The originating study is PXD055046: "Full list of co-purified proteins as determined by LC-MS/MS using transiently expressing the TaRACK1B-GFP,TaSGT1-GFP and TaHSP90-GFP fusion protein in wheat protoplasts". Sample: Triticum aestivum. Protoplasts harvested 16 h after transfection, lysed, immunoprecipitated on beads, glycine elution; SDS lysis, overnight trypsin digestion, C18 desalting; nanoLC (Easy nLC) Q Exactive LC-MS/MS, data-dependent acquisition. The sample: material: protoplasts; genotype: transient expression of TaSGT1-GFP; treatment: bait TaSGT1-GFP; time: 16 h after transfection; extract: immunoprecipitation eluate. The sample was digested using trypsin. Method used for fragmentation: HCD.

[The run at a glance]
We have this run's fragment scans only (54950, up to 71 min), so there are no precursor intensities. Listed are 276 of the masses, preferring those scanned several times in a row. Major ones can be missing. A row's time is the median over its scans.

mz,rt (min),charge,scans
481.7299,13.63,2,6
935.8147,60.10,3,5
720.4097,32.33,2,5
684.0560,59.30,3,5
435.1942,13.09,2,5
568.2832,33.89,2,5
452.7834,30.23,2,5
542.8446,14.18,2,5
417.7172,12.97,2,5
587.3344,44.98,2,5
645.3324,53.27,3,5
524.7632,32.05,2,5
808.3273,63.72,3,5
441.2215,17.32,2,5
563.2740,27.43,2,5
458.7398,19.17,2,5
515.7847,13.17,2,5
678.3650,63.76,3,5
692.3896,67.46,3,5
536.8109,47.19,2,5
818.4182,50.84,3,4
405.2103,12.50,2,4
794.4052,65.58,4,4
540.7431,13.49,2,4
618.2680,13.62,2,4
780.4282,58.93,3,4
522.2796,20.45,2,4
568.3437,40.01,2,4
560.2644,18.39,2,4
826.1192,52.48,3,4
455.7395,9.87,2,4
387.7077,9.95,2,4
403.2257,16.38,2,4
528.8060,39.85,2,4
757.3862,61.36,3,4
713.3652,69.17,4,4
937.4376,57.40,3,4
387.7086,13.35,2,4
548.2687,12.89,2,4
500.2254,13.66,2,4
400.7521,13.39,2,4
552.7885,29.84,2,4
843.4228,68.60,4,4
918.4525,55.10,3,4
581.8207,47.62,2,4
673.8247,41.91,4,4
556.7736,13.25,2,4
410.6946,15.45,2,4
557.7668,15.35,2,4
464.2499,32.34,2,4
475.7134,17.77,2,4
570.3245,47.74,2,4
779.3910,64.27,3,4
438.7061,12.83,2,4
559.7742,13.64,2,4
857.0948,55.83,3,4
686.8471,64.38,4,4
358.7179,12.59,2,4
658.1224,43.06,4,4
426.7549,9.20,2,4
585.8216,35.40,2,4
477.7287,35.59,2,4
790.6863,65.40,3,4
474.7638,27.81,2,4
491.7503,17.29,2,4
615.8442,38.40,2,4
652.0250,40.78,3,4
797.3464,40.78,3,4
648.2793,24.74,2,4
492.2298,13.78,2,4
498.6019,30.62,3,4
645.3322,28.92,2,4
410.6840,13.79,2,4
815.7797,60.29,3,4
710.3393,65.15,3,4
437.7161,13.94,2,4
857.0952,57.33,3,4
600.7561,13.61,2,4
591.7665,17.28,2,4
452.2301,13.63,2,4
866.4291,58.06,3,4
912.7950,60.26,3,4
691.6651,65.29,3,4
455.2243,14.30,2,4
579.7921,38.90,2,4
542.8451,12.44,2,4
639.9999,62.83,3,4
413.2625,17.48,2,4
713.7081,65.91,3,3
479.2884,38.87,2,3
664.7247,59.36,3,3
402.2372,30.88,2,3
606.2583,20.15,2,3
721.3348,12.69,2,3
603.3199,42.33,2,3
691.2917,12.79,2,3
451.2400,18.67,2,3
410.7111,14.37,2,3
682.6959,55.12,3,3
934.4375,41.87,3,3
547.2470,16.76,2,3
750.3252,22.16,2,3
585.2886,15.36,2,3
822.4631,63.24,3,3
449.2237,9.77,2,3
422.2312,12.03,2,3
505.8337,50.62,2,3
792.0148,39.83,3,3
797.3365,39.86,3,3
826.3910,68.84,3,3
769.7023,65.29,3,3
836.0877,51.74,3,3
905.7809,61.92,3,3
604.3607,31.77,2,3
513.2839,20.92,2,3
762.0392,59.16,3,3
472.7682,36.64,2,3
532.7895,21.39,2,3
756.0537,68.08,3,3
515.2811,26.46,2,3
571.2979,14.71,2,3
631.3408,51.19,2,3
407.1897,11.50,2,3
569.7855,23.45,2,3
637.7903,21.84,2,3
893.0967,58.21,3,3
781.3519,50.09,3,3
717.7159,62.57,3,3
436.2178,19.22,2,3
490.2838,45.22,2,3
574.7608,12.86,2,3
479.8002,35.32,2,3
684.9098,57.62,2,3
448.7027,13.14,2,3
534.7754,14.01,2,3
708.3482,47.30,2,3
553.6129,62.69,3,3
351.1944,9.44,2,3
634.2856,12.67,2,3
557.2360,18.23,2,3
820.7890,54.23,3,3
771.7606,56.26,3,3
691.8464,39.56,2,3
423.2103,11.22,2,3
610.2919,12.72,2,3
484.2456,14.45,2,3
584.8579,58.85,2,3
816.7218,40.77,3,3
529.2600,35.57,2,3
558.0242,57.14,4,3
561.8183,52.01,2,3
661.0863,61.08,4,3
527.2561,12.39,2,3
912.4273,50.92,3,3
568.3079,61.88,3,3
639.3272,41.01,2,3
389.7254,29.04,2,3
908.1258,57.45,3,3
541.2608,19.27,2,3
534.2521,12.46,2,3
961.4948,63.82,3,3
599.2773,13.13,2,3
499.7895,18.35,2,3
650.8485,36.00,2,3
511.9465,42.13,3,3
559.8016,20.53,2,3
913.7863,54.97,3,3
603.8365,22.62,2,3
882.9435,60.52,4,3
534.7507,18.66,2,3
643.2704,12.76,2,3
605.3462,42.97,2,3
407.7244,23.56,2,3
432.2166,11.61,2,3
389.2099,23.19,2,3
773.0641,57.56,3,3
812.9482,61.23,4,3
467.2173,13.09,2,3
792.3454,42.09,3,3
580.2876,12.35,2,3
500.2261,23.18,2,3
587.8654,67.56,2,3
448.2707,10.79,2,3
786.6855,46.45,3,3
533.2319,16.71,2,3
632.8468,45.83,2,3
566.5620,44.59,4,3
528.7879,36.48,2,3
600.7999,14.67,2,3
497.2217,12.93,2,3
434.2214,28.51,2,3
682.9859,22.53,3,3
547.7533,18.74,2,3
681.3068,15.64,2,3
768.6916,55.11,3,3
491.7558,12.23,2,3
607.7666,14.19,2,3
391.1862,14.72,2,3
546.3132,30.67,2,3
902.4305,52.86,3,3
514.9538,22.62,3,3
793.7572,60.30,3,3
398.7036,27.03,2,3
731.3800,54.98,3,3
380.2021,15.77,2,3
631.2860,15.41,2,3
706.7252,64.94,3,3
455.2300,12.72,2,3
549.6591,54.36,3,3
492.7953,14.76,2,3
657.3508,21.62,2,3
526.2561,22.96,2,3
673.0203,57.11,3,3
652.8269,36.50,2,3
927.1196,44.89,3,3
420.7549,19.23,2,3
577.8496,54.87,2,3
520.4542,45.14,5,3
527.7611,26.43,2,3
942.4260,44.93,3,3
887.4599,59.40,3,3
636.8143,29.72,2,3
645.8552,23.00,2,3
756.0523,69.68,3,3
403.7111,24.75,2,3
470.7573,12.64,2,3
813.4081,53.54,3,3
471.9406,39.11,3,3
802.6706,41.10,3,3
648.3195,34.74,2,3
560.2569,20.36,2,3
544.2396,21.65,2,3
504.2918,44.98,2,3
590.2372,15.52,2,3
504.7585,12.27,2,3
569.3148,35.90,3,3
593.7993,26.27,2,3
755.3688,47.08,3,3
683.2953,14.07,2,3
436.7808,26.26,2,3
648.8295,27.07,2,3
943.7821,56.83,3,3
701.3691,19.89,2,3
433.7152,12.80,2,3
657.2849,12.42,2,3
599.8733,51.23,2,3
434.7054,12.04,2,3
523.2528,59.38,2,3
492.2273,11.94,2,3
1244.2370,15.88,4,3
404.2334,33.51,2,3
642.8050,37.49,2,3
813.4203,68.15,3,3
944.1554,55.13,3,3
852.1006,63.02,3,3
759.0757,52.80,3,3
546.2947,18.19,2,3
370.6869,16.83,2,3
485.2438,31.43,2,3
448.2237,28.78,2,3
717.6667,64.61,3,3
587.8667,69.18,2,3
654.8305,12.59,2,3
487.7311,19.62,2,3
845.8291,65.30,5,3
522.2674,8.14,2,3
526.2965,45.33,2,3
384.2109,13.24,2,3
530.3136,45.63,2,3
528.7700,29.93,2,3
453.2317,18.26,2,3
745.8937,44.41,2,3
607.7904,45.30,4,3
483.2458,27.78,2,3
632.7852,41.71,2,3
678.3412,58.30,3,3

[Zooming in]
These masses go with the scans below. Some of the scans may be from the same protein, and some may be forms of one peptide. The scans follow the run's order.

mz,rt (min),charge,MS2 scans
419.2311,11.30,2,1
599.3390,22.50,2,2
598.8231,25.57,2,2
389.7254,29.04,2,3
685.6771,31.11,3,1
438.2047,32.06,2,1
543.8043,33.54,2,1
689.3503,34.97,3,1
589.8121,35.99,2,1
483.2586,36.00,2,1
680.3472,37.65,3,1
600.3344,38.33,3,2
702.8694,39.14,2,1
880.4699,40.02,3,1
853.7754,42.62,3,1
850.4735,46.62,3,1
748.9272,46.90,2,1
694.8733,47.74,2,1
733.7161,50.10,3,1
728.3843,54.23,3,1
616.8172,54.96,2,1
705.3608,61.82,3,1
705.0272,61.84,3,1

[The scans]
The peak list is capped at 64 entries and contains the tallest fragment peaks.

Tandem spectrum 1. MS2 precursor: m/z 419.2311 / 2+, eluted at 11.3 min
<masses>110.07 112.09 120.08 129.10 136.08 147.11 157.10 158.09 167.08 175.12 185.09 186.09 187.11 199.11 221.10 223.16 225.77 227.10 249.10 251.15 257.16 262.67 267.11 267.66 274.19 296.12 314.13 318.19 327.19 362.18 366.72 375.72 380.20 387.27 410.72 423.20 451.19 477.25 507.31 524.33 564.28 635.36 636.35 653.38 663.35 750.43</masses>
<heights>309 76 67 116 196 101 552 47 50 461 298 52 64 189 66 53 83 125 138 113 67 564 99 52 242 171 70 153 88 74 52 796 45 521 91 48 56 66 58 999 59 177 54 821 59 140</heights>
Candidates, best first:
1. SPEHLVR | 99%
Protein: glutathione transferase (LOC543002, A0A3B5ZPL5)
Labelled peaks: immonium H 110.07 | immonium R-NH3 112.09 | a2 157.10 | y1-NH3 158.09 | b2-H2O 167.08 | y1 175.12 | b2 185.09 | int. PE-CO 199.11 | int. HL-CO 223.16 | int. PE 227.10 | int. EH-H2O 249.10 | int. HL 251.15 | y2-NH3 257.16 | y4²⁺ 262.67 | int. EH 267.11 | y2 274.19 | b3-H2O 296.12 | b3 314.13 | y5-H2O²⁺ 318.19 | y5²⁺ 327.19 | y6-H2O²⁺ 366.72 | y6²⁺ 375.72 | y3 387.27 | prec-NH3²⁺ 410.72 | a4 423.20 | b4 451.19 | y4-NH3 507.31 | y4 524.33 | b5 564.28 | y5-H2O 635.36 | y5-NH3 636.35 | y5 653.38 | b6 663.35 | y6 750.43

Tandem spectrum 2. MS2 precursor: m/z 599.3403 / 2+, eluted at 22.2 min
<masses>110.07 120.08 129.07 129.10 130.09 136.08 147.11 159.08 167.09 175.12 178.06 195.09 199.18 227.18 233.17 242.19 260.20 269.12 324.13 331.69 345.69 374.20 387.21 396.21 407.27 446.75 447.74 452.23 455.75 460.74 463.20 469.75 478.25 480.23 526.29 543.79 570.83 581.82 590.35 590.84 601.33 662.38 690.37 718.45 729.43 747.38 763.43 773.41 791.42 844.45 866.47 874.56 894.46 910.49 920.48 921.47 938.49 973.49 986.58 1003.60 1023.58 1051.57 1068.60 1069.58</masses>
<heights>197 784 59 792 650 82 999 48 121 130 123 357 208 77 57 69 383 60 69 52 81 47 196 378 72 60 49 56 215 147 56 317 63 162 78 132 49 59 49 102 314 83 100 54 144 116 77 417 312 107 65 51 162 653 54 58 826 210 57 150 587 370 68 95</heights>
Candidates, best first:
1. GHERPLTFLK | 99%
Protein: Eukaryotic translation initiation factor 3 subunit I (LOC101290669, A0A3B6HW61)
Labelled peaks: immonium H 110.07 | immonium F 120.08 | y1-H2O 129.10 | y1-NH3 130.09 | y1 147.11 | a2 167.09 | b2 195.09 | y2-H2O 242.19 | y2 260.20 | b3 324.13 | b6²⁺ 345.69 | b7-H2O²⁺ 387.21 | b7²⁺ 396.21 | y3 407.27 | a4 452.23 | b8-H2O²⁺ 460.74 | b4-NH3 463.20 | b8²⁺ 469.75 | b4 480.23 | b9²⁺ 526.29 | y9²⁺ 570.83 | a6 662.38 | b6 690.37 | y6 718.45 | a7 763.43 | b7-H2O 773.41 | b7 791.42 | y7 874.56 | a8 910.49 | b8-H2O 920.48 | b8-NH3 921.47 | b8 938.49 | y8 1003.60 | a9 1023.58 | b9 1051.57

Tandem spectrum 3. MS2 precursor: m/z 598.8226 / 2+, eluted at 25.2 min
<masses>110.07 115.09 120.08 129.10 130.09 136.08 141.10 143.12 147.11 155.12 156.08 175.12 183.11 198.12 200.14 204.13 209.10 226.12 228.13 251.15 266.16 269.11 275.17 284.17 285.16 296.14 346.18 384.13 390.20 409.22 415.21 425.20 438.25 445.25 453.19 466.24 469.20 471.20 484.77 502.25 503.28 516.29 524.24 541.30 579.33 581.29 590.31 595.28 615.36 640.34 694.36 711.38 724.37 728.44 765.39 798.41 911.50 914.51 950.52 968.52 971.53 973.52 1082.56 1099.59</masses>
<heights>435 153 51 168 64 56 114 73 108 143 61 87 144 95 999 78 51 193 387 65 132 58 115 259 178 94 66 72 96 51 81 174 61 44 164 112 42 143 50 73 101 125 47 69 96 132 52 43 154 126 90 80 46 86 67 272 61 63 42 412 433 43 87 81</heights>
Candidates, best first:
1. PQGGEIVAVGGGR | 99%
Protein: 20 kDa chaperonin, chloroplastic (LOC123157211, A0A1D6D1N1)
Labelled peaks: y1 175.12 | a2 198.12 | b2 226.12 | y4 346.18 | y5 445.25 | b5 469.20 | y6 516.29 | y12-H2O²⁺ 541.30 | prec-NH3²⁺ 590.31 | y7 615.36 | y8 728.44 | y10 914.51 | y11 971.53 | y12-NH3 1082.56 | y12 1099.59

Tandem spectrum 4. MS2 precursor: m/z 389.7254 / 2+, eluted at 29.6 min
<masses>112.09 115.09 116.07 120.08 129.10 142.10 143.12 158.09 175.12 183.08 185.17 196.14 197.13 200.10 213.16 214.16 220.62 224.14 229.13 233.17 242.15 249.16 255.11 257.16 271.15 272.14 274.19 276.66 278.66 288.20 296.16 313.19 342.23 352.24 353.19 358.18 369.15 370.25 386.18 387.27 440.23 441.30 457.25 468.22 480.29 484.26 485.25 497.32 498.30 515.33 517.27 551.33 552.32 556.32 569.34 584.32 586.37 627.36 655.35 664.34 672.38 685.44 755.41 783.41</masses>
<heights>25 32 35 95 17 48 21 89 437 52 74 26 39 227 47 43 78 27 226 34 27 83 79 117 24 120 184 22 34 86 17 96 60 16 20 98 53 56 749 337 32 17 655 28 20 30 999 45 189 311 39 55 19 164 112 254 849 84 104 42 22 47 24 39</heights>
Candidates, best first: not identified

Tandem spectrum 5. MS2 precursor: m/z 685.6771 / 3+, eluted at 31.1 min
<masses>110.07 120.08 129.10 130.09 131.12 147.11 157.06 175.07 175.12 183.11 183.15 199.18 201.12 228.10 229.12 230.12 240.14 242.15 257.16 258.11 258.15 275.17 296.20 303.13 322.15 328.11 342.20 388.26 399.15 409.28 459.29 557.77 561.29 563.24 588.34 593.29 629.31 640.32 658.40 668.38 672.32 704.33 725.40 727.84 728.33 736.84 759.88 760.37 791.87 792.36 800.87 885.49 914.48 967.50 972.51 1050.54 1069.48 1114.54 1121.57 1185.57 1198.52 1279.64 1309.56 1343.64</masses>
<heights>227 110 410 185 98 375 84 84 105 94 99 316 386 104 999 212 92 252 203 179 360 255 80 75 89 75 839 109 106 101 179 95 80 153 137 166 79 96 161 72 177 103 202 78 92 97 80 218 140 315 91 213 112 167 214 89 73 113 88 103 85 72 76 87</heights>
Candidates, best first:
1. IDLIQESAAM(ox)NQHEAIQK | 99%
Protein: protein-synthesizing GTPase (CFC21_008226, A0A9R1DFW3)
Labelled peaks: immonium H 110.07 | y1-H2O 129.10 | y1-NH3 130.09 | y1 147.11 | a2 201.12 | b2 229.12 | int. IQ 242.15 | y2-H2O 257.16 | int. QE 258.11 | y2-NH3 258.15 | y2 275.17 | b3 342.20 | y3 388.26 | y4 459.29 | y9²⁺ 557.77 | y10-CH4SO²⁺ 561.29 | y5 588.34 | y10²⁺ 593.29 | y12-CH4SO²⁺ 640.32 | y12²⁺ 672.32 | y6 725.40 | y13-H2O²⁺ 727.84 | y13-NH3²⁺ 728.33 | y13²⁺ 736.84 | y14-H2O²⁺ 791.87 | y14-NH3²⁺ 792.36 | y14²⁺ 800.87 | y8 967.50 | y9-CH4SO 1050.54 | y9 1114.54 | y10-CH4SO 1121.57 | y10 1185.57 | y12-CH4SO 1279.64 | y12 1343.64

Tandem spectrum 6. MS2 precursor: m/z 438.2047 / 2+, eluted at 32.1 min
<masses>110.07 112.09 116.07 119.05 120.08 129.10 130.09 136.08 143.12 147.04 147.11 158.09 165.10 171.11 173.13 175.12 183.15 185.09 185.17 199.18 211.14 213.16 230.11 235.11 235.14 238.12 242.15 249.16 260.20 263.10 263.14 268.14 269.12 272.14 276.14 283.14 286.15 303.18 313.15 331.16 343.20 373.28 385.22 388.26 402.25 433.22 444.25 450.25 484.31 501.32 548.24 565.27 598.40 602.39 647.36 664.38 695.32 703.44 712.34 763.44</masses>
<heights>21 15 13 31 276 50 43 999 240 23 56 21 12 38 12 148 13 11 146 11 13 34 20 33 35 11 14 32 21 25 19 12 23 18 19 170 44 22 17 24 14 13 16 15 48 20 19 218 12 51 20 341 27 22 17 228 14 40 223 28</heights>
Candidates, best first:
1. YFDFAGR | 98%
Protein: HECT-type E3 ubiquitin transferase (LOC123150907, A0A3B6RHQ7)
Labelled peaks: immonium R-NH3 112.09 | immonium F 120.08 | immonium Y 136.08 | y1-NH3 158.09 | y1 175.12 | int. FD 263.10 | int. FAG 276.14 | y3-NH3 286.15 | y3 303.18 | y4-NH3 433.22 | y4 450.25 | y5-NH3 548.24 | y5 565.27 | y6-NH3 695.32 | y6 712.34

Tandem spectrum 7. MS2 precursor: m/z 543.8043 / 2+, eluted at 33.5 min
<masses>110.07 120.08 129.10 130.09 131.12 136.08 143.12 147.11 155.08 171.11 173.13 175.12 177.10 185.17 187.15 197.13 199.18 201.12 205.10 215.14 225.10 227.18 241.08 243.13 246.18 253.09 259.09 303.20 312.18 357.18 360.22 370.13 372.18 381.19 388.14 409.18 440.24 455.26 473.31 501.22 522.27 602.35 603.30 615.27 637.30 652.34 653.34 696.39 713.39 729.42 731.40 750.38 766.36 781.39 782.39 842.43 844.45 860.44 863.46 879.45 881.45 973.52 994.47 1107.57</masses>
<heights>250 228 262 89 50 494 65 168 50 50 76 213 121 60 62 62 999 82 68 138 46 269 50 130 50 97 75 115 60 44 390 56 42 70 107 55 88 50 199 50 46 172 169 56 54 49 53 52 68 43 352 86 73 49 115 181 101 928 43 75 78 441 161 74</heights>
Candidates, best first:
1. ILEEEIGGVK | 99%
Protein: Eukaryotic translation initiation factor 3 subunit I (LOC101290669, A0A3B6HW61)
Labelled peaks: y1-H2O 129.10 | y1-NH3 130.09 | int. IG-CO 143.12 | y1 147.11 | int. IG 171.11 | a2 199.18 | int. LE-CO 215.14 | b2 227.18 | int. EE-H2O 241.08 | int. LE 243.13 | y2 246.18 | int. EE 259.09 | y3 303.20 | int. EIGG 357.18 | y4 360.22 | int. EEE-H2O 370.13 | int. LEE 372.18 | int. EEE 388.14 | y5 473.31 | int. LEEE 501.22 | y6 602.35 | y7-H2O 713.39 | y7 731.40 | y8-H2O 842.43 | y8 860.44 | y9 973.52

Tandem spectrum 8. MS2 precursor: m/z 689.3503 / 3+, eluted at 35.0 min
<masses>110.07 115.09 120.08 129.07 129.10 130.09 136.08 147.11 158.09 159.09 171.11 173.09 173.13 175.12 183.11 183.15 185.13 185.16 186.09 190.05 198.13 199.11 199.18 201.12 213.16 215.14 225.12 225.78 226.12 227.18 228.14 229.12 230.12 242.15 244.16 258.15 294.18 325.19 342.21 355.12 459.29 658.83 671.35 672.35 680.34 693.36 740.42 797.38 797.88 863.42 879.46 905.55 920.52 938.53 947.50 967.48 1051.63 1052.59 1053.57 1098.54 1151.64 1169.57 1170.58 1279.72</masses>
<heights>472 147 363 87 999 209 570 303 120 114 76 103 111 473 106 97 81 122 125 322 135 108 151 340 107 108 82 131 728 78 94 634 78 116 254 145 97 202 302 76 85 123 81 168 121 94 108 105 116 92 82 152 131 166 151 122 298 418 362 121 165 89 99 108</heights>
Candidates, best first:
1. IDLIQENAAMNQHEAIQK | 90%
Protein: a variant or close relative of protein-synthesizing GTPase (CFC21_008226, A0A9R1DFW3)
Labelled peaks: immonium H 110.07 | y1-H2O 129.10 | y1-NH3 130.09 | y1 147.11 | a2 201.12 | b2 229.12 | y2-NH3 258.15 | b3 342.21 | y4 459.29 | y14-H2O²⁺ 797.38 | y14-H2O²⁺+i 797.88 | b8-H2O 879.46 | y9 1098.54 | y10 1169.57 | y10+i 1170.58

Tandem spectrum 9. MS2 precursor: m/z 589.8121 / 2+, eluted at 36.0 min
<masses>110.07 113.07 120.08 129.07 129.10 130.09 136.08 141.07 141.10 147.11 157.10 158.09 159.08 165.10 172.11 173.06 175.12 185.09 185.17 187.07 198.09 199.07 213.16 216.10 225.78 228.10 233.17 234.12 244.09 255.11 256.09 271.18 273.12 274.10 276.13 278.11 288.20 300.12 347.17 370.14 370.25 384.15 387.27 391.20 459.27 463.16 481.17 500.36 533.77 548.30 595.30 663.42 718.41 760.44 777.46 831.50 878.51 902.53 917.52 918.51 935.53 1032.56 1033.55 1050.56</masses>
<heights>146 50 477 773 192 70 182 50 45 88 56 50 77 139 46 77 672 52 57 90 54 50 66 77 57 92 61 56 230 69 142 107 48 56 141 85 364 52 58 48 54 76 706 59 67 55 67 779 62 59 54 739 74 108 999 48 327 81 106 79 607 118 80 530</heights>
Candidates, best first:
1. GADGTNYIVLR | 99%
Protein: 20 kDa chaperonin, chloroplastic (LOC123157211, A0A1D6D1N1)
Labelled peaks: b2 129.07 | immonium Y 136.08 | int. GT-H2O 141.07 | y1-NH3 158.09 | int. GT 159.08 | int. DG 173.06 | y1 175.12 | int. IV-CO 185.17 | int. AD 187.07 | int. IV 213.16 | a3 216.10 | b3 244.09 | int. GTN-H2O 255.11 | int. DGT-H2O 256.09 | y2-NH3 271.18 | int. GTN 273.12 | int. DGT 274.10 | int. NY 278.11 | y2 288.20 | y3-NH3 370.25 | b5-H2O 384.15 | y3 387.27 | int. NYI 391.20 | y8-H2O²⁺ 459.27 | y4 500.36 | y5 663.42 | y6-NH3 760.44 | y6 777.46 | y7 878.51 | y8-H2O 917.52 | y8-NH3 918.51 | y8 935.53 | y9 1050.56

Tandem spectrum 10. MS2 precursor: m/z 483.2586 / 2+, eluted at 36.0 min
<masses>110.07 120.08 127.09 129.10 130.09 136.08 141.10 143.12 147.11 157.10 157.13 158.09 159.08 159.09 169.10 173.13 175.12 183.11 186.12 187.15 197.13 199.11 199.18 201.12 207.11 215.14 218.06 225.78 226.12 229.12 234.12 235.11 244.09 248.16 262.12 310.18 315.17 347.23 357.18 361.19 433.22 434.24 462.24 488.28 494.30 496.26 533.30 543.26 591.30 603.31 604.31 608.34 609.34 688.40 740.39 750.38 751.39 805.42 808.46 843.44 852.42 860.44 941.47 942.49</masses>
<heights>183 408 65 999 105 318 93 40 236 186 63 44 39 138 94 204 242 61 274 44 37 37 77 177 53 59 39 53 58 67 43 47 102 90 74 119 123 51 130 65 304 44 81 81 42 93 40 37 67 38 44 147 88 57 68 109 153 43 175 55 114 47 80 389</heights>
Candidates, best first:
1. IDQLWYK | 98%
Protein: Crooked neck protein (CFC21_103896, A0A9R1M8V2)
Labelled peaks: y1-H2O 129.10 | y1-NH3 130.09 | immonium Y 136.08 | y1 147.11 | immonium W 159.09 | a2 201.12 | b2 229.12 | y2 310.18 | b3 357.18 | y3 496.26 | int. DQLW 543.26 | y4 609.34 | y6 852.42

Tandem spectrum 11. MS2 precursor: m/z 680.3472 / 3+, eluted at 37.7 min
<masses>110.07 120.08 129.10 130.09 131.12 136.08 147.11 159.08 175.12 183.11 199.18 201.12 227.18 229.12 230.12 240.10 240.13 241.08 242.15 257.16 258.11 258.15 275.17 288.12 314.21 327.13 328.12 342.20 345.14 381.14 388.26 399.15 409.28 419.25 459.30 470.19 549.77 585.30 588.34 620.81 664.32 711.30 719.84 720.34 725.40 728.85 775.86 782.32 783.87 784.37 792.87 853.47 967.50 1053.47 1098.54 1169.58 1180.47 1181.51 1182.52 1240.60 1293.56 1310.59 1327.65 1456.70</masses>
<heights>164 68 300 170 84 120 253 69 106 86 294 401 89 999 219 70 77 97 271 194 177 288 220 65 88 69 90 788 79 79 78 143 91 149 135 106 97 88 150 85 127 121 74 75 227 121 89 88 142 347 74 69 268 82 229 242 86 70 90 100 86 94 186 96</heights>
Relative to scan 5, this peptide measures about 15.99 Da lighter. Recurring here: scan 5's b3, y1, y2, y3, y4, y5, y6 and y8. Moved by the same mass, divided by the ion's charge: scan 5's y9 to 1098.54, y9²⁺ to 549.77, y10 to 1169.58, y10²⁺ to 585.30, y12 to 1327.65.
Candidates, best first:
1. IDLIQESAAMNQHEAIQK | 99%
Protein: protein-synthesizing GTPase (CFC21_008226, A0A9R1DFW3)
Labelled peaks: immonium H 110.07 | y1-H2O 129.10 | y1-NH3 130.09 | y1 147.11 | int. SA 159.08 | int. LI-CO 199.18 | a2 201.12 | int. LI 227.18 | b2 229.12 | int. IQ 242.15 | y2-H2O 257.16 | int. QE 258.11 | y2-NH3 258.15 | y2 275.17 | int. ESA 288.12 | a3 314.21 | int. QES-H2O 327.13 | b3 342.20 | int. QES 345.14 | y3 388.26 | y4 459.30 | y9²⁺ 549.77 | y10²⁺ 585.30 | y5 588.34 | y11²⁺ 620.81 | y13-H2O²⁺ 719.84 | y13-NH3²⁺ 720.34 | y6 725.40 | y13²⁺ 728.85 | y14-H2O²⁺ 783.87 | y14-NH3²⁺ 784.37 | y14²⁺ 792.87 | y8 967.50 | y9 1098.54 | y10 1169.58 | y11 1240.60 | y12 1327.65 | y13 1456.70

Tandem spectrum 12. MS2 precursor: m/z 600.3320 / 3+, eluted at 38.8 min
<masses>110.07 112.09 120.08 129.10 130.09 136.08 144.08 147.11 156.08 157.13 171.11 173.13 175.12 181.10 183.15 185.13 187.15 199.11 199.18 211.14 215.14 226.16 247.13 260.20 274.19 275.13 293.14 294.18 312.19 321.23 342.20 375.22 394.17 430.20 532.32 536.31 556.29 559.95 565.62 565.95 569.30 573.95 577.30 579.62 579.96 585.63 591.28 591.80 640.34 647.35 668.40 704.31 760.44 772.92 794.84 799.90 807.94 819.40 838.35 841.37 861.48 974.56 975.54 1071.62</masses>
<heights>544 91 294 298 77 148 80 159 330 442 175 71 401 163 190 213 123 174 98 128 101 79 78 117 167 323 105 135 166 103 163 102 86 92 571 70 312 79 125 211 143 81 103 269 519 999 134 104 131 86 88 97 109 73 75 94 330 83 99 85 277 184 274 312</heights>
Candidates, best first:
1. ALAVTRPDPAAAVYEVR | 65%
2. PTTPTATEENSLALLIK | 15%
The fragments do not clearly separate these candidates.
Protein: Uncharacterized protein (CFC21_049516, A0A9R1G3J4), if the peptide is right
Labelled peaks (best match): immonium R-NH3 112.09 | immonium Y 136.08 | a2 157.13 | y1 175.12 | b2 185.13 | y2 274.19 | y5-H2O 647.35 | y15²⁺ 807.94
Probable second peptide in the scan: KPLTIDPIFR (2+), giving b2 226.16 | y4 532.32 | b6 668.40 | y7 861.48 | y8 974.56 | y9 1071.62

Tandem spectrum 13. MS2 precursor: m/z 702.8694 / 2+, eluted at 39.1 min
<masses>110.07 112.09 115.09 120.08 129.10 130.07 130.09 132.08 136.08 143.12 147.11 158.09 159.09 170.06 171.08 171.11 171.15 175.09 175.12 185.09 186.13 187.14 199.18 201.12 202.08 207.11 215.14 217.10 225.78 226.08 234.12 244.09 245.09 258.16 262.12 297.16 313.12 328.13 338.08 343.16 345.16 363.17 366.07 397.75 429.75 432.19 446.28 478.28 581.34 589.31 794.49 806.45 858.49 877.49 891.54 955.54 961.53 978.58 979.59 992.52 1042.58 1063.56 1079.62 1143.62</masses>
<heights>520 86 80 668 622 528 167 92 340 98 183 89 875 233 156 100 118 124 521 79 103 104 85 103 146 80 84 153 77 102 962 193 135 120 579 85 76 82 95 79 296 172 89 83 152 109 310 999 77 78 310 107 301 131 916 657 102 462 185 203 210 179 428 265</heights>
Candidates, best first:
1. NFTSPPNM(ox)IVIR | 90%
Protein: protein-synthesizing GTPase (CFC21_008226, A0A9R1DFW3)
Labelled peaks: immonium R-NH3 112.09 | immonium F 120.08 | y1-NH3 158.09 | y1 175.12 | a2 234.12 | b2-NH3 245.09 | b2 262.12 | b3-H2O 345.16 | b3 363.17 | y7-CH4SO²⁺ 397.75 | y7²⁺ 429.75 | b4-H2O 432.19 | y8-CH4SO²⁺ 446.28 | y8²⁺ 478.28 | y7-CH4SO 794.49 | y7 858.49 | y8-CH4SO 891.54 | y8 955.54 | y9-CH4SO 978.58 | y9 1042.58 | y10-CH4SO 1079.62 | y10 1143.62
Probable second peptide in the scan: ENVADAQATFLAR (2+), giving b2 244.09 | b3 343.16 | y8 877.49 | y9 992.52 | y10 1063.56

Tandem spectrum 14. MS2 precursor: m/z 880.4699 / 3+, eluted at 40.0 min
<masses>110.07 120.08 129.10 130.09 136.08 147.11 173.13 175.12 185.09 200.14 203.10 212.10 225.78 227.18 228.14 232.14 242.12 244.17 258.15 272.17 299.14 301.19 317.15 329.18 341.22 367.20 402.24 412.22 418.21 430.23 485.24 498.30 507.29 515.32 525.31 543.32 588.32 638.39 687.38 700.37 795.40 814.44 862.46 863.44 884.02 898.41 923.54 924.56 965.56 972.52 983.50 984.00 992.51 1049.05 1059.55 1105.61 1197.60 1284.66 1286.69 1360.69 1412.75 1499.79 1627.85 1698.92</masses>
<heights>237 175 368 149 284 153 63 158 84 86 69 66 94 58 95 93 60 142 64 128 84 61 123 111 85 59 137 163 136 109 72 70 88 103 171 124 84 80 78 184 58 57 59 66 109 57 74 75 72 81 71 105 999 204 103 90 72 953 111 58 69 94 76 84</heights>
Candidates, best first:
1. TTGGILLPSTAQSKPQSGEVVAVGEGR | 99%
Protein: a variant or close relative of 20 kDa chaperonin, chloroplastic (LOC123157211, A0A1D6D1N1)
Labelled peaks: y1 175.12 | b2-H2O 185.09 | b2 203.10 | int. IL 227.18 | int. GGI 228.14 | y2 232.14 | b3-H2O 242.12 | b4-H2O 299.14 | b4 317.15 | int. TGGI 329.18 | int. GGIL 341.22 | a5 402.24 | b5-H2O 412.22 | y4 418.21 | b5 430.23 | int. PSTAQ 485.24 | a6 515.32 | b6-H2O 525.31 | b6 543.32 | y6 588.32 | b7-H2O 638.39 | y7 687.38 | y16²⁺ 814.44 | b10-H2O 923.54 | y10 972.52 | y20-H2O²⁺ 983.50 | y20-NH3²⁺ 984.00 | y20²⁺ 992.51 | y21²⁺ 1049.05 | y11 1059.55 | y22²⁺ 1105.61 | y13 1284.66 | y14 1412.75 | y15 1499.79 | y16 1627.85 | y17 1698.92

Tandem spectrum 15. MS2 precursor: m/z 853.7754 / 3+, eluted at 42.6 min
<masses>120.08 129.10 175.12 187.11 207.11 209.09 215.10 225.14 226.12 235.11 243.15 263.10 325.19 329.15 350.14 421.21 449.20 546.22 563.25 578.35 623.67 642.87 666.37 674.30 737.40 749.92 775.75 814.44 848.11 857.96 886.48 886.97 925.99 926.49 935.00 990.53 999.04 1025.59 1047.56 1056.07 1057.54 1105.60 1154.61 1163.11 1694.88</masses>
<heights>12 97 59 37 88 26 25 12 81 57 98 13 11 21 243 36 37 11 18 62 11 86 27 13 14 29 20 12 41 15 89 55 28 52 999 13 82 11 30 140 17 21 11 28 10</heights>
Candidates, best first:
1. SFDVNKPGSEVDEIRGGVAGGSILR | 99%
Protein: protein-synthesizing GTPase (CFC21_008226, A0A9R1DFW3)
Labelled peaks: immonium F 120.08 | y1 175.12 | int. DV-CO 187.11 | a2 207.11 | int. DV 215.10 | b2 235.11 | int. NK 243.15 | int. FD 263.10 | int. DVN 329.15 | b3 350.14 | a4 421.21 | b4 449.20 | b5-NH3 546.22 | b5 563.25 | y12²⁺ 578.35 | y13²⁺ 642.87 | y22³⁺ 737.40 | y15²⁺ 749.92 | y23³⁺ 775.75 | y16²⁺ 814.44 | prec-NH3³⁺ 848.11 | y17²⁺ 857.96 | y19-H2O²⁺ 925.99 | y19-NH3²⁺ 926.49 | y19²⁺ 935.00 | y20-NH3²⁺ 990.53 | y20²⁺ 999.04 | y11-NH3 1025.59 | y21-NH3²⁺ 1047.56 | y21²⁺ 1056.07 | y22²⁺ 1105.60 | y23-NH3²⁺ 1154.61 | y23²⁺ 1163.11

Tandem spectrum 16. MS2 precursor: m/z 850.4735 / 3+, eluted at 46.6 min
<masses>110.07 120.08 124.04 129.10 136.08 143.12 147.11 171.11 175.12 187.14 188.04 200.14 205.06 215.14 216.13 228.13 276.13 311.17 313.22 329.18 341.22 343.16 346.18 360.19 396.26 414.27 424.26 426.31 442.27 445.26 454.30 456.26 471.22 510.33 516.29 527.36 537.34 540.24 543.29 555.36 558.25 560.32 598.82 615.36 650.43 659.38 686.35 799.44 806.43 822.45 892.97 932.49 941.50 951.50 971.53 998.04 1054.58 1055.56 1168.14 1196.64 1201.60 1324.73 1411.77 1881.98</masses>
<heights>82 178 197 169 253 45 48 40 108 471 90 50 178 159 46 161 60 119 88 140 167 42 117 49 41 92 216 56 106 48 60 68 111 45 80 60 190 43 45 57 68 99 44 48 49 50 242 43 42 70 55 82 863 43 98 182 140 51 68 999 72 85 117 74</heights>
Compared with scan 3, the neutral mass is about 1352.77 Da heavier. Shared peaks include scan 3's y1, y4, y5, y6, y7 and y11.
Candidates, best first:
1. TIGGILLPSSAQSKPQGGEIVAVGGGR | 99%
Protein: 20 kDa chaperonin, chloroplastic (LOC123157211, A0A1D6D1N1)
Labelled peaks: int. IG-CO 143.12 | int. IG 171.11 | y1 175.12 | a2 187.14 | b2 215.14 | int. SK 216.13 | int. IGG 228.13 | b4-H2O 311.17 | b4 329.18 | int. IGGI 341.22 | int. PSSA 343.16 | y4 346.18 | a5 414.27 | b5-H2O 424.26 | b5 442.27 | y5 445.26 | int. PSSAQ 471.22 | y6 516.29 | a6 527.36 | b6-H2O 537.34 | b6 555.36 | int. PSSAQS 558.25 | y13²⁺ 598.82 | y7 615.36 | b7-H2O 650.43 | y19²⁺ 892.97 | y20-H2O²⁺ 932.49 | y20²⁺ 941.50 | y11 971.53 | y21²⁺ 998.04 | y22²⁺ 1054.58 | y25²⁺ 1168.14 | y13 1196.64 | y14 1324.73 | y15 1411.77 | y20 1881.98

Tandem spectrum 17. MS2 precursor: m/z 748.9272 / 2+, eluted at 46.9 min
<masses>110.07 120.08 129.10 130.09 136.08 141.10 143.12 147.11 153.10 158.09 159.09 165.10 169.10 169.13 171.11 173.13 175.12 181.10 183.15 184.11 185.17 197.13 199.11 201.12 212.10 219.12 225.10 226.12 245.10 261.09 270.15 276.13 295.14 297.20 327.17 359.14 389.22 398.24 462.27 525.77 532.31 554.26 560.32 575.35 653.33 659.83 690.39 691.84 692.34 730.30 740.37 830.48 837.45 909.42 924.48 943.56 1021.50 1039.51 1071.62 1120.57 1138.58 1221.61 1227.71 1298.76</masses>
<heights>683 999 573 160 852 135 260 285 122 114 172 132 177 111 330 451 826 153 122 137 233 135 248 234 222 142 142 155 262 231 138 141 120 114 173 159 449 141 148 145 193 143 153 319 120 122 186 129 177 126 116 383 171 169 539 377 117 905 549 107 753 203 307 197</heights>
Candidates, best first:
1. TPAGVQITAEQILR | 99%
Protein: Crooked neck protein (CFC21_103896, A0A9R1M8V2)
Labelled peaks: y1-NH3 158.09 | a2 171.11 | y1 175.12 | b2-H2O 181.10 | b2 199.11 | int. PAG 226.12 | b3 270.15 | b4 327.17 | int. GVQI 398.24 | y7 830.48 | y8 943.56 | y9 1071.62 | y11 1227.71 | y12 1298.76

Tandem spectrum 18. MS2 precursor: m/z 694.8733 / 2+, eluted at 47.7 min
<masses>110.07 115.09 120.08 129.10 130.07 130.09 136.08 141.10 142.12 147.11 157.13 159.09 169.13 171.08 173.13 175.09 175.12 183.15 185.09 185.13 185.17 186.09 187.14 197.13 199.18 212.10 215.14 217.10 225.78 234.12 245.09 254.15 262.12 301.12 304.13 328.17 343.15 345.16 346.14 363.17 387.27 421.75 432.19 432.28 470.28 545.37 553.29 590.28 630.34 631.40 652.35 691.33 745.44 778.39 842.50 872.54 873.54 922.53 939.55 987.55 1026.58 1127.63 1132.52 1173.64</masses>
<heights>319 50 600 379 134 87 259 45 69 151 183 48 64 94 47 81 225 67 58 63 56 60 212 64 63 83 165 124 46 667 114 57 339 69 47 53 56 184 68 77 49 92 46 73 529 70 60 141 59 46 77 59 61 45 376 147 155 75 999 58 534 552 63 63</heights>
Compared with scan 13, this peptide measures about 15.99 Da lighter. The peaks in common include that scan's b2, b3 and y1. Shifted by that mass, divided by the ion's charge: scan 13's y7 to 842.50, y7²⁺ to 421.75, y8 to 939.55, y8²⁺ to 470.28, y9 to 1026.58.
Candidates, best first:
1. NFTSPPNMIVIR | 99%
Protein: protein-synthesizing GTPase (CFC21_008226, A0A9R1DFW3)
Labelled peaks: immonium F 120.08 | y1 175.12 | int. SP 185.09 | int. PN 212.10 | a2 234.12 | b2-NH3 245.09 | b2 262.12 | int. PNM 343.15 | b3-H2O 345.16 | b3-NH3 346.14 | b3 363.17 | y3 387.27 | y7²⁺ 421.75 | b4-H2O 432.19 | y8²⁺ 470.28 | int. PPNMI 553.29 | y5 631.40 | int. PPNMIV 652.35 | y6 745.44 | y7 842.50 | y8-NH3 922.53 | y8 939.55 | y9 1026.58 | y10 1127.63

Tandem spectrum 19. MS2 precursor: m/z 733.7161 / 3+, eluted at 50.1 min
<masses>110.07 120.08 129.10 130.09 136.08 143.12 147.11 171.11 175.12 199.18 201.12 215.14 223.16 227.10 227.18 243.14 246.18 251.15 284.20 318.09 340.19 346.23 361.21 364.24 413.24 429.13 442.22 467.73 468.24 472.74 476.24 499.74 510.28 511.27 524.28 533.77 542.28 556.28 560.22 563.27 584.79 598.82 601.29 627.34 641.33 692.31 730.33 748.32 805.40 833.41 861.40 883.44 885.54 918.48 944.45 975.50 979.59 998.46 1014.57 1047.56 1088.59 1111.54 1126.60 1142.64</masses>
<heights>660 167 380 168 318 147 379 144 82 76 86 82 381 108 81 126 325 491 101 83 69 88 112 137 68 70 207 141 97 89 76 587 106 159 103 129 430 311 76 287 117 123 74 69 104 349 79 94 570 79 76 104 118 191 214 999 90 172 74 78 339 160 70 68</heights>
Candidates, best first:
1. HLIM(ox)KEDDIIGILESDDVK | 90%
Protein: 20 kDa chaperonin, chloroplastic (LOC123157211, A0A1D6D1N1)
Labelled peaks: immonium H 110.07 | y1-H2O 129.10 | y1-NH3 130.09 | int. IG-CO 143.12 | y1 147.11 | int. IG 171.11 | int. LI-CO 199.18 | int. LE-CO 215.14 | a2 223.16 | int. LI 227.18 | int. LE 243.14 | y2 246.18 | b2 251.15 | int. IIG 284.20 | int. SDD 318.09 | b3-H2O 346.23 | y3 361.21 | b3 364.24 | int. GILE 413.24 | b7²⁺ 442.22 | y4 476.24 | b8²⁺ 499.74 | b4 511.27 | b9²⁺ 556.28 | y5 563.27 | b11²⁺ 641.33 | y6 692.31 | y7 805.40 | b7 883.44 | y8 918.48 | y9 975.50 | b8 998.46 | y10 1088.59 | b9 1111.54

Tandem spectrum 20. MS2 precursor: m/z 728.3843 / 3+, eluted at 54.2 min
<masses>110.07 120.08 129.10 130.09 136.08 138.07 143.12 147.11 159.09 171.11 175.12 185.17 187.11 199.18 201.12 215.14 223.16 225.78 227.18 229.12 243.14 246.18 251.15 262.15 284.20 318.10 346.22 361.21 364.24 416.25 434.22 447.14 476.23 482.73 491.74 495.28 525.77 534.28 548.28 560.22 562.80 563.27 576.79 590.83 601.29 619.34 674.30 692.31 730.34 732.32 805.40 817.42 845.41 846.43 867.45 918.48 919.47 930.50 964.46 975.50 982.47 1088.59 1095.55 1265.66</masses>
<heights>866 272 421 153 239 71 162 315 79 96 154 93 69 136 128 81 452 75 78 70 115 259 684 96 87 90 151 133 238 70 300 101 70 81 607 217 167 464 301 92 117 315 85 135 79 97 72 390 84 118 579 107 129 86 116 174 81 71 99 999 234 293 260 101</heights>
Against scan 19, the neutral mass is about 16.00 Da lighter. Recurring here: scan 19's y3, y4, y5, y6, y7, y8, y9 and y10. Moved by the same mass, divided by the ion's charge: scan 19's b4 to 495.28, b7 to 867.45, b7²⁺ to 434.22, b8 to 982.47, b8²⁺ to 491.74.
Candidates, best first:
1. HLIMKEDDIIGILESDDVK | 90%
Protein: 20 kDa chaperonin, chloroplastic (LOC123157211, A0A1D6D1N1)
Labelled peaks: immonium H 110.07 | y1-H2O 129.10 | y1-NH3 130.09 | int. IG-CO 143.12 | y1 147.11 | int. IG 171.11 | int. LI-CO 199.18 | int. DI-CO 201.12 | int. LE-CO 215.14 | a2 223.16 | int. LI 227.18 | int. DI 229.12 | int. LE 243.14 | y2 246.18 | b2 251.15 | int. IIG 284.20 | int. SDD 318.10 | b3-H2O 346.22 | y3 361.21 | b3 364.24 | b7²⁺ 434.22 | int. ESDD 447.14 | y4 476.23 | b8-H2O²⁺ 482.73 | b8²⁺ 491.74 | b4 495.28 | b9²⁺ 548.28 | y5 563.27 | y6-H2O 674.30 | y6 692.31 | y7 805.40 | b7 867.45 | y8 918.48 | b8-H2O 964.46 | y9 975.50 | b8 982.47 | y10 1088.59 | b9 1095.55 | b11 1265.66

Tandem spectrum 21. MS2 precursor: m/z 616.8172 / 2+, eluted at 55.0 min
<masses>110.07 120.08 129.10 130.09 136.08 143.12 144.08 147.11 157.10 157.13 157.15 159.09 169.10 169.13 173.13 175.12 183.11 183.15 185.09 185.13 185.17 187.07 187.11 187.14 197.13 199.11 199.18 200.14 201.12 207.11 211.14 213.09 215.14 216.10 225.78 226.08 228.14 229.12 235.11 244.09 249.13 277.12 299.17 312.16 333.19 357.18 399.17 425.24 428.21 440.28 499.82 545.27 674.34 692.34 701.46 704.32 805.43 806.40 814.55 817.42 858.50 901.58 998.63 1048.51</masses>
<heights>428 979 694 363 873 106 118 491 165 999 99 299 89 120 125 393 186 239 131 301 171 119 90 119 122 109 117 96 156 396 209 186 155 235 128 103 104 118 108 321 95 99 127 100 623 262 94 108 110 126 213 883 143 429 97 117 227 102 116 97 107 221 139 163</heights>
Candidates, best first: unknown

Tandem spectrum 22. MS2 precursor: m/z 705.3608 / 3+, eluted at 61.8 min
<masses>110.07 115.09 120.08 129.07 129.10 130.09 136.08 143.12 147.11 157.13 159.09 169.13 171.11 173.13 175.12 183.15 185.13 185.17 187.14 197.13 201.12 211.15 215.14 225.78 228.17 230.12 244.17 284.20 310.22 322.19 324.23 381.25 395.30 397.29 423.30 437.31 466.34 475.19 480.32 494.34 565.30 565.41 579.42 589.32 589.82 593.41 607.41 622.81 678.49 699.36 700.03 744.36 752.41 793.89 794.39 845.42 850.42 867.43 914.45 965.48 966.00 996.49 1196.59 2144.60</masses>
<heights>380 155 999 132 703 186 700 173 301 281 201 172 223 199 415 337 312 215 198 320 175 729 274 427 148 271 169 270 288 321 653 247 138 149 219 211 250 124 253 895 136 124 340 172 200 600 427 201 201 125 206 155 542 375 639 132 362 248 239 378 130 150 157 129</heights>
Candidates, best first:
1. ALTQIVQDDVFREFEFR selected as M+1 | 95%
Protein: Trafficking protein particle complex II-specific subunit 130 homolog (LOC123102599, A0A3B6KBI9)
Labelled peaks: immonium F 120.08 | a2 157.13 | y1 175.12 | b2 185.13 | y2 322.19 | y8²⁺ 565.30 | y9²⁺ 622.81 | prec-NH3³⁺ 699.36 | y11²⁺ 744.36 | y12²⁺ 793.89 | y12²⁺+i 794.39 | y13²⁺ 850.42 | y14²⁺ 914.45

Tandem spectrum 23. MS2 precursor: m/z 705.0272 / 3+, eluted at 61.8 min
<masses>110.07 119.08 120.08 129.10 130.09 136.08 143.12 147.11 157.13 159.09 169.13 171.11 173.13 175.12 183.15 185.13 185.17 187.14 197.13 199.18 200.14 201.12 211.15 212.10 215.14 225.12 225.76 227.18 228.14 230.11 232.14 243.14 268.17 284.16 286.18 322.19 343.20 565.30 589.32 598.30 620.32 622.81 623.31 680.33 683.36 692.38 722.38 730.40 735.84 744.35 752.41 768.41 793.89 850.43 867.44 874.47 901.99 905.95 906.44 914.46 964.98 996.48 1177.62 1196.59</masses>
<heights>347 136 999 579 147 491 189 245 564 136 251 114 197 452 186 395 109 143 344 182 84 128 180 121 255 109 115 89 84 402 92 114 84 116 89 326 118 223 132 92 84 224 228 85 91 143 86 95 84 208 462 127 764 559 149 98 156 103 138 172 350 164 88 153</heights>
Candidates, best first:
1. ALTQIVQDDVFREFEFR | 99%
Protein: Trafficking protein particle complex II-specific subunit 130 homolog (LOC123102599, A0A3B6KBI9)
Labelled peaks: immonium F 120.08 | a2 157.13 | y1 175.12 | b2 185.13 | int. LT-CO 187.14 | int. LT-H2O 197.13 | int. VQ-CO 200.14 | int. TQ-H2O 212.10 | int. LT 215.14 | int. VQ 228.14 | int. TQ 230.11 | b3-H2O 268.17 | b3 286.18 | y2 322.19 | int. LTQ 343.20 | y8²⁺ 565.30 | y4 598.30 | y9²⁺ 622.81 | y9²⁺+i 623.31 | y11-NH3²⁺ 735.84 | y11²⁺ 744.35 | y12²⁺ 793.89 | y13²⁺ 850.43 | y14-NH3²⁺ 905.95 | y14-NH3²⁺+i 906.44 | y14²⁺ 914.46 | y15²⁺ 964.98

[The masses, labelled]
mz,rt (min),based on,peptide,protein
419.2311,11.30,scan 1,SPEHLVR,glutathione transferase (A0A3B5ZPL5)
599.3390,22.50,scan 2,GHERPLTFLK,Eukaryotic translation initiation factor 3 subunit I (A0A3B6HW61)
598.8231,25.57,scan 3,PQGGEIVAVGGGR,"20 kDa chaperonin, chloroplastic (A0A1D6D1N1)"
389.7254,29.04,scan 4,no label,-
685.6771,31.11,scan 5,IDLIQESAAM(ox)NQHEAIQK,protein-synthesizing GTPase (A0A9R1DFW3)
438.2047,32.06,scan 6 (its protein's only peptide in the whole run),YFDFAGR,HECT-type E3 ubiquitin transferase (A0A3B6RHQ7) (rests on one peptide)
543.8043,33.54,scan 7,ILEEEIGGVK,Eukaryotic translation initiation factor 3 subunit I (A0A3B6HW61)
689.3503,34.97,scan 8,IDLIQENAAMNQHEAIQK,a variant or close relative of protein-synthesizing GTPase (A0A9R1DFW3)
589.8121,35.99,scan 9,GADGTNYIVLR,"20 kDa chaperonin, chloroplastic (A0A1D6D1N1)"
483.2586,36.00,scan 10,IDQLWYK,Crooked neck protein (A0A9R1M8V2)
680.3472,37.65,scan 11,IDLIQESAAMNQHEAIQK,protein-synthesizing GTPase (A0A9R1DFW3)
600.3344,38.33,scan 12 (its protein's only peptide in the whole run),ALAVTRPDPAAAVYEVR (uncertain),"Uncharacterized protein (A0A9R1G3J4), if the peptide is right (rests on one peptide)"
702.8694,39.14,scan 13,NFTSPPNM(ox)IVIR,protein-synthesizing GTPase (A0A9R1DFW3)
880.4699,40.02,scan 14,TTGGILLPSTAQSKPQSGEVVAVGEGR,"a variant or close relative of 20 kDa chaperonin, chloroplastic (A0A1D6D1N1)"
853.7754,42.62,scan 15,SFDVNKPGSEVDEIRGGVAGGSILR,protein-synthesizing GTPase (A0A9R1DFW3)
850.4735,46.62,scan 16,TIGGILLPSSAQSKPQGGEIVAVGGGR,"20 kDa chaperonin, chloroplastic (A0A1D6D1N1)"
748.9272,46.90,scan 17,TPAGVQITAEQILR,Crooked neck protein (A0A9R1M8V2)
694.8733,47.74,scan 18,NFTSPPNMIVIR,protein-synthesizing GTPase (A0A9R1DFW3)
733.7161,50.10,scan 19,HLIM(ox)KEDDIIGILESDDVK,"20 kDa chaperonin, chloroplastic (A0A1D6D1N1)"
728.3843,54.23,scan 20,HLIMKEDDIIGILESDDVK,"20 kDa chaperonin, chloroplastic (A0A1D6D1N1)"
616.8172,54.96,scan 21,no label,-
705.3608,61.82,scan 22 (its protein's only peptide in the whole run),ALTQIVQDDVFREFEFR selected as M+1,Trafficking protein particle complex II-specific subunit 130 homolog (A0A3B6KBI9) (rests on one peptide)
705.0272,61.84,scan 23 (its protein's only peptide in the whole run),ALTQIVQDDVFREFEFR,Trafficking protein particle complex II-specific subunit 130 homolog (A0A3B6KBI9) (rests on one peptide)

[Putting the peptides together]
- Scans 2 and 7: 2 peptides of Eukaryotic translation initiation factor 3 subunit I (LOC101290669, A0A3B6HW61). These scans cover residues 8-17 and 276-285 of its 339 residues.
- Scans 3, 9, 14, 16, 19 and 20: 5 peptides of 20 kDa chaperonin, chloroplastic (LOC123157211, A0A1D6D1N1) or of its close relatives.
- Scans 5, 8, 11, 13, 15 and 18: 4 peptides of protein-synthesizing GTPase (CFC21_008226, A0A9R1DFW3) or of its close relatives.
- Scans 10 and 17: 2 peptides of Crooked neck protein (CFC21_103896, A0A9R1M8V2). These scans cover residues 46-59 and 171-177 of its 719 residues.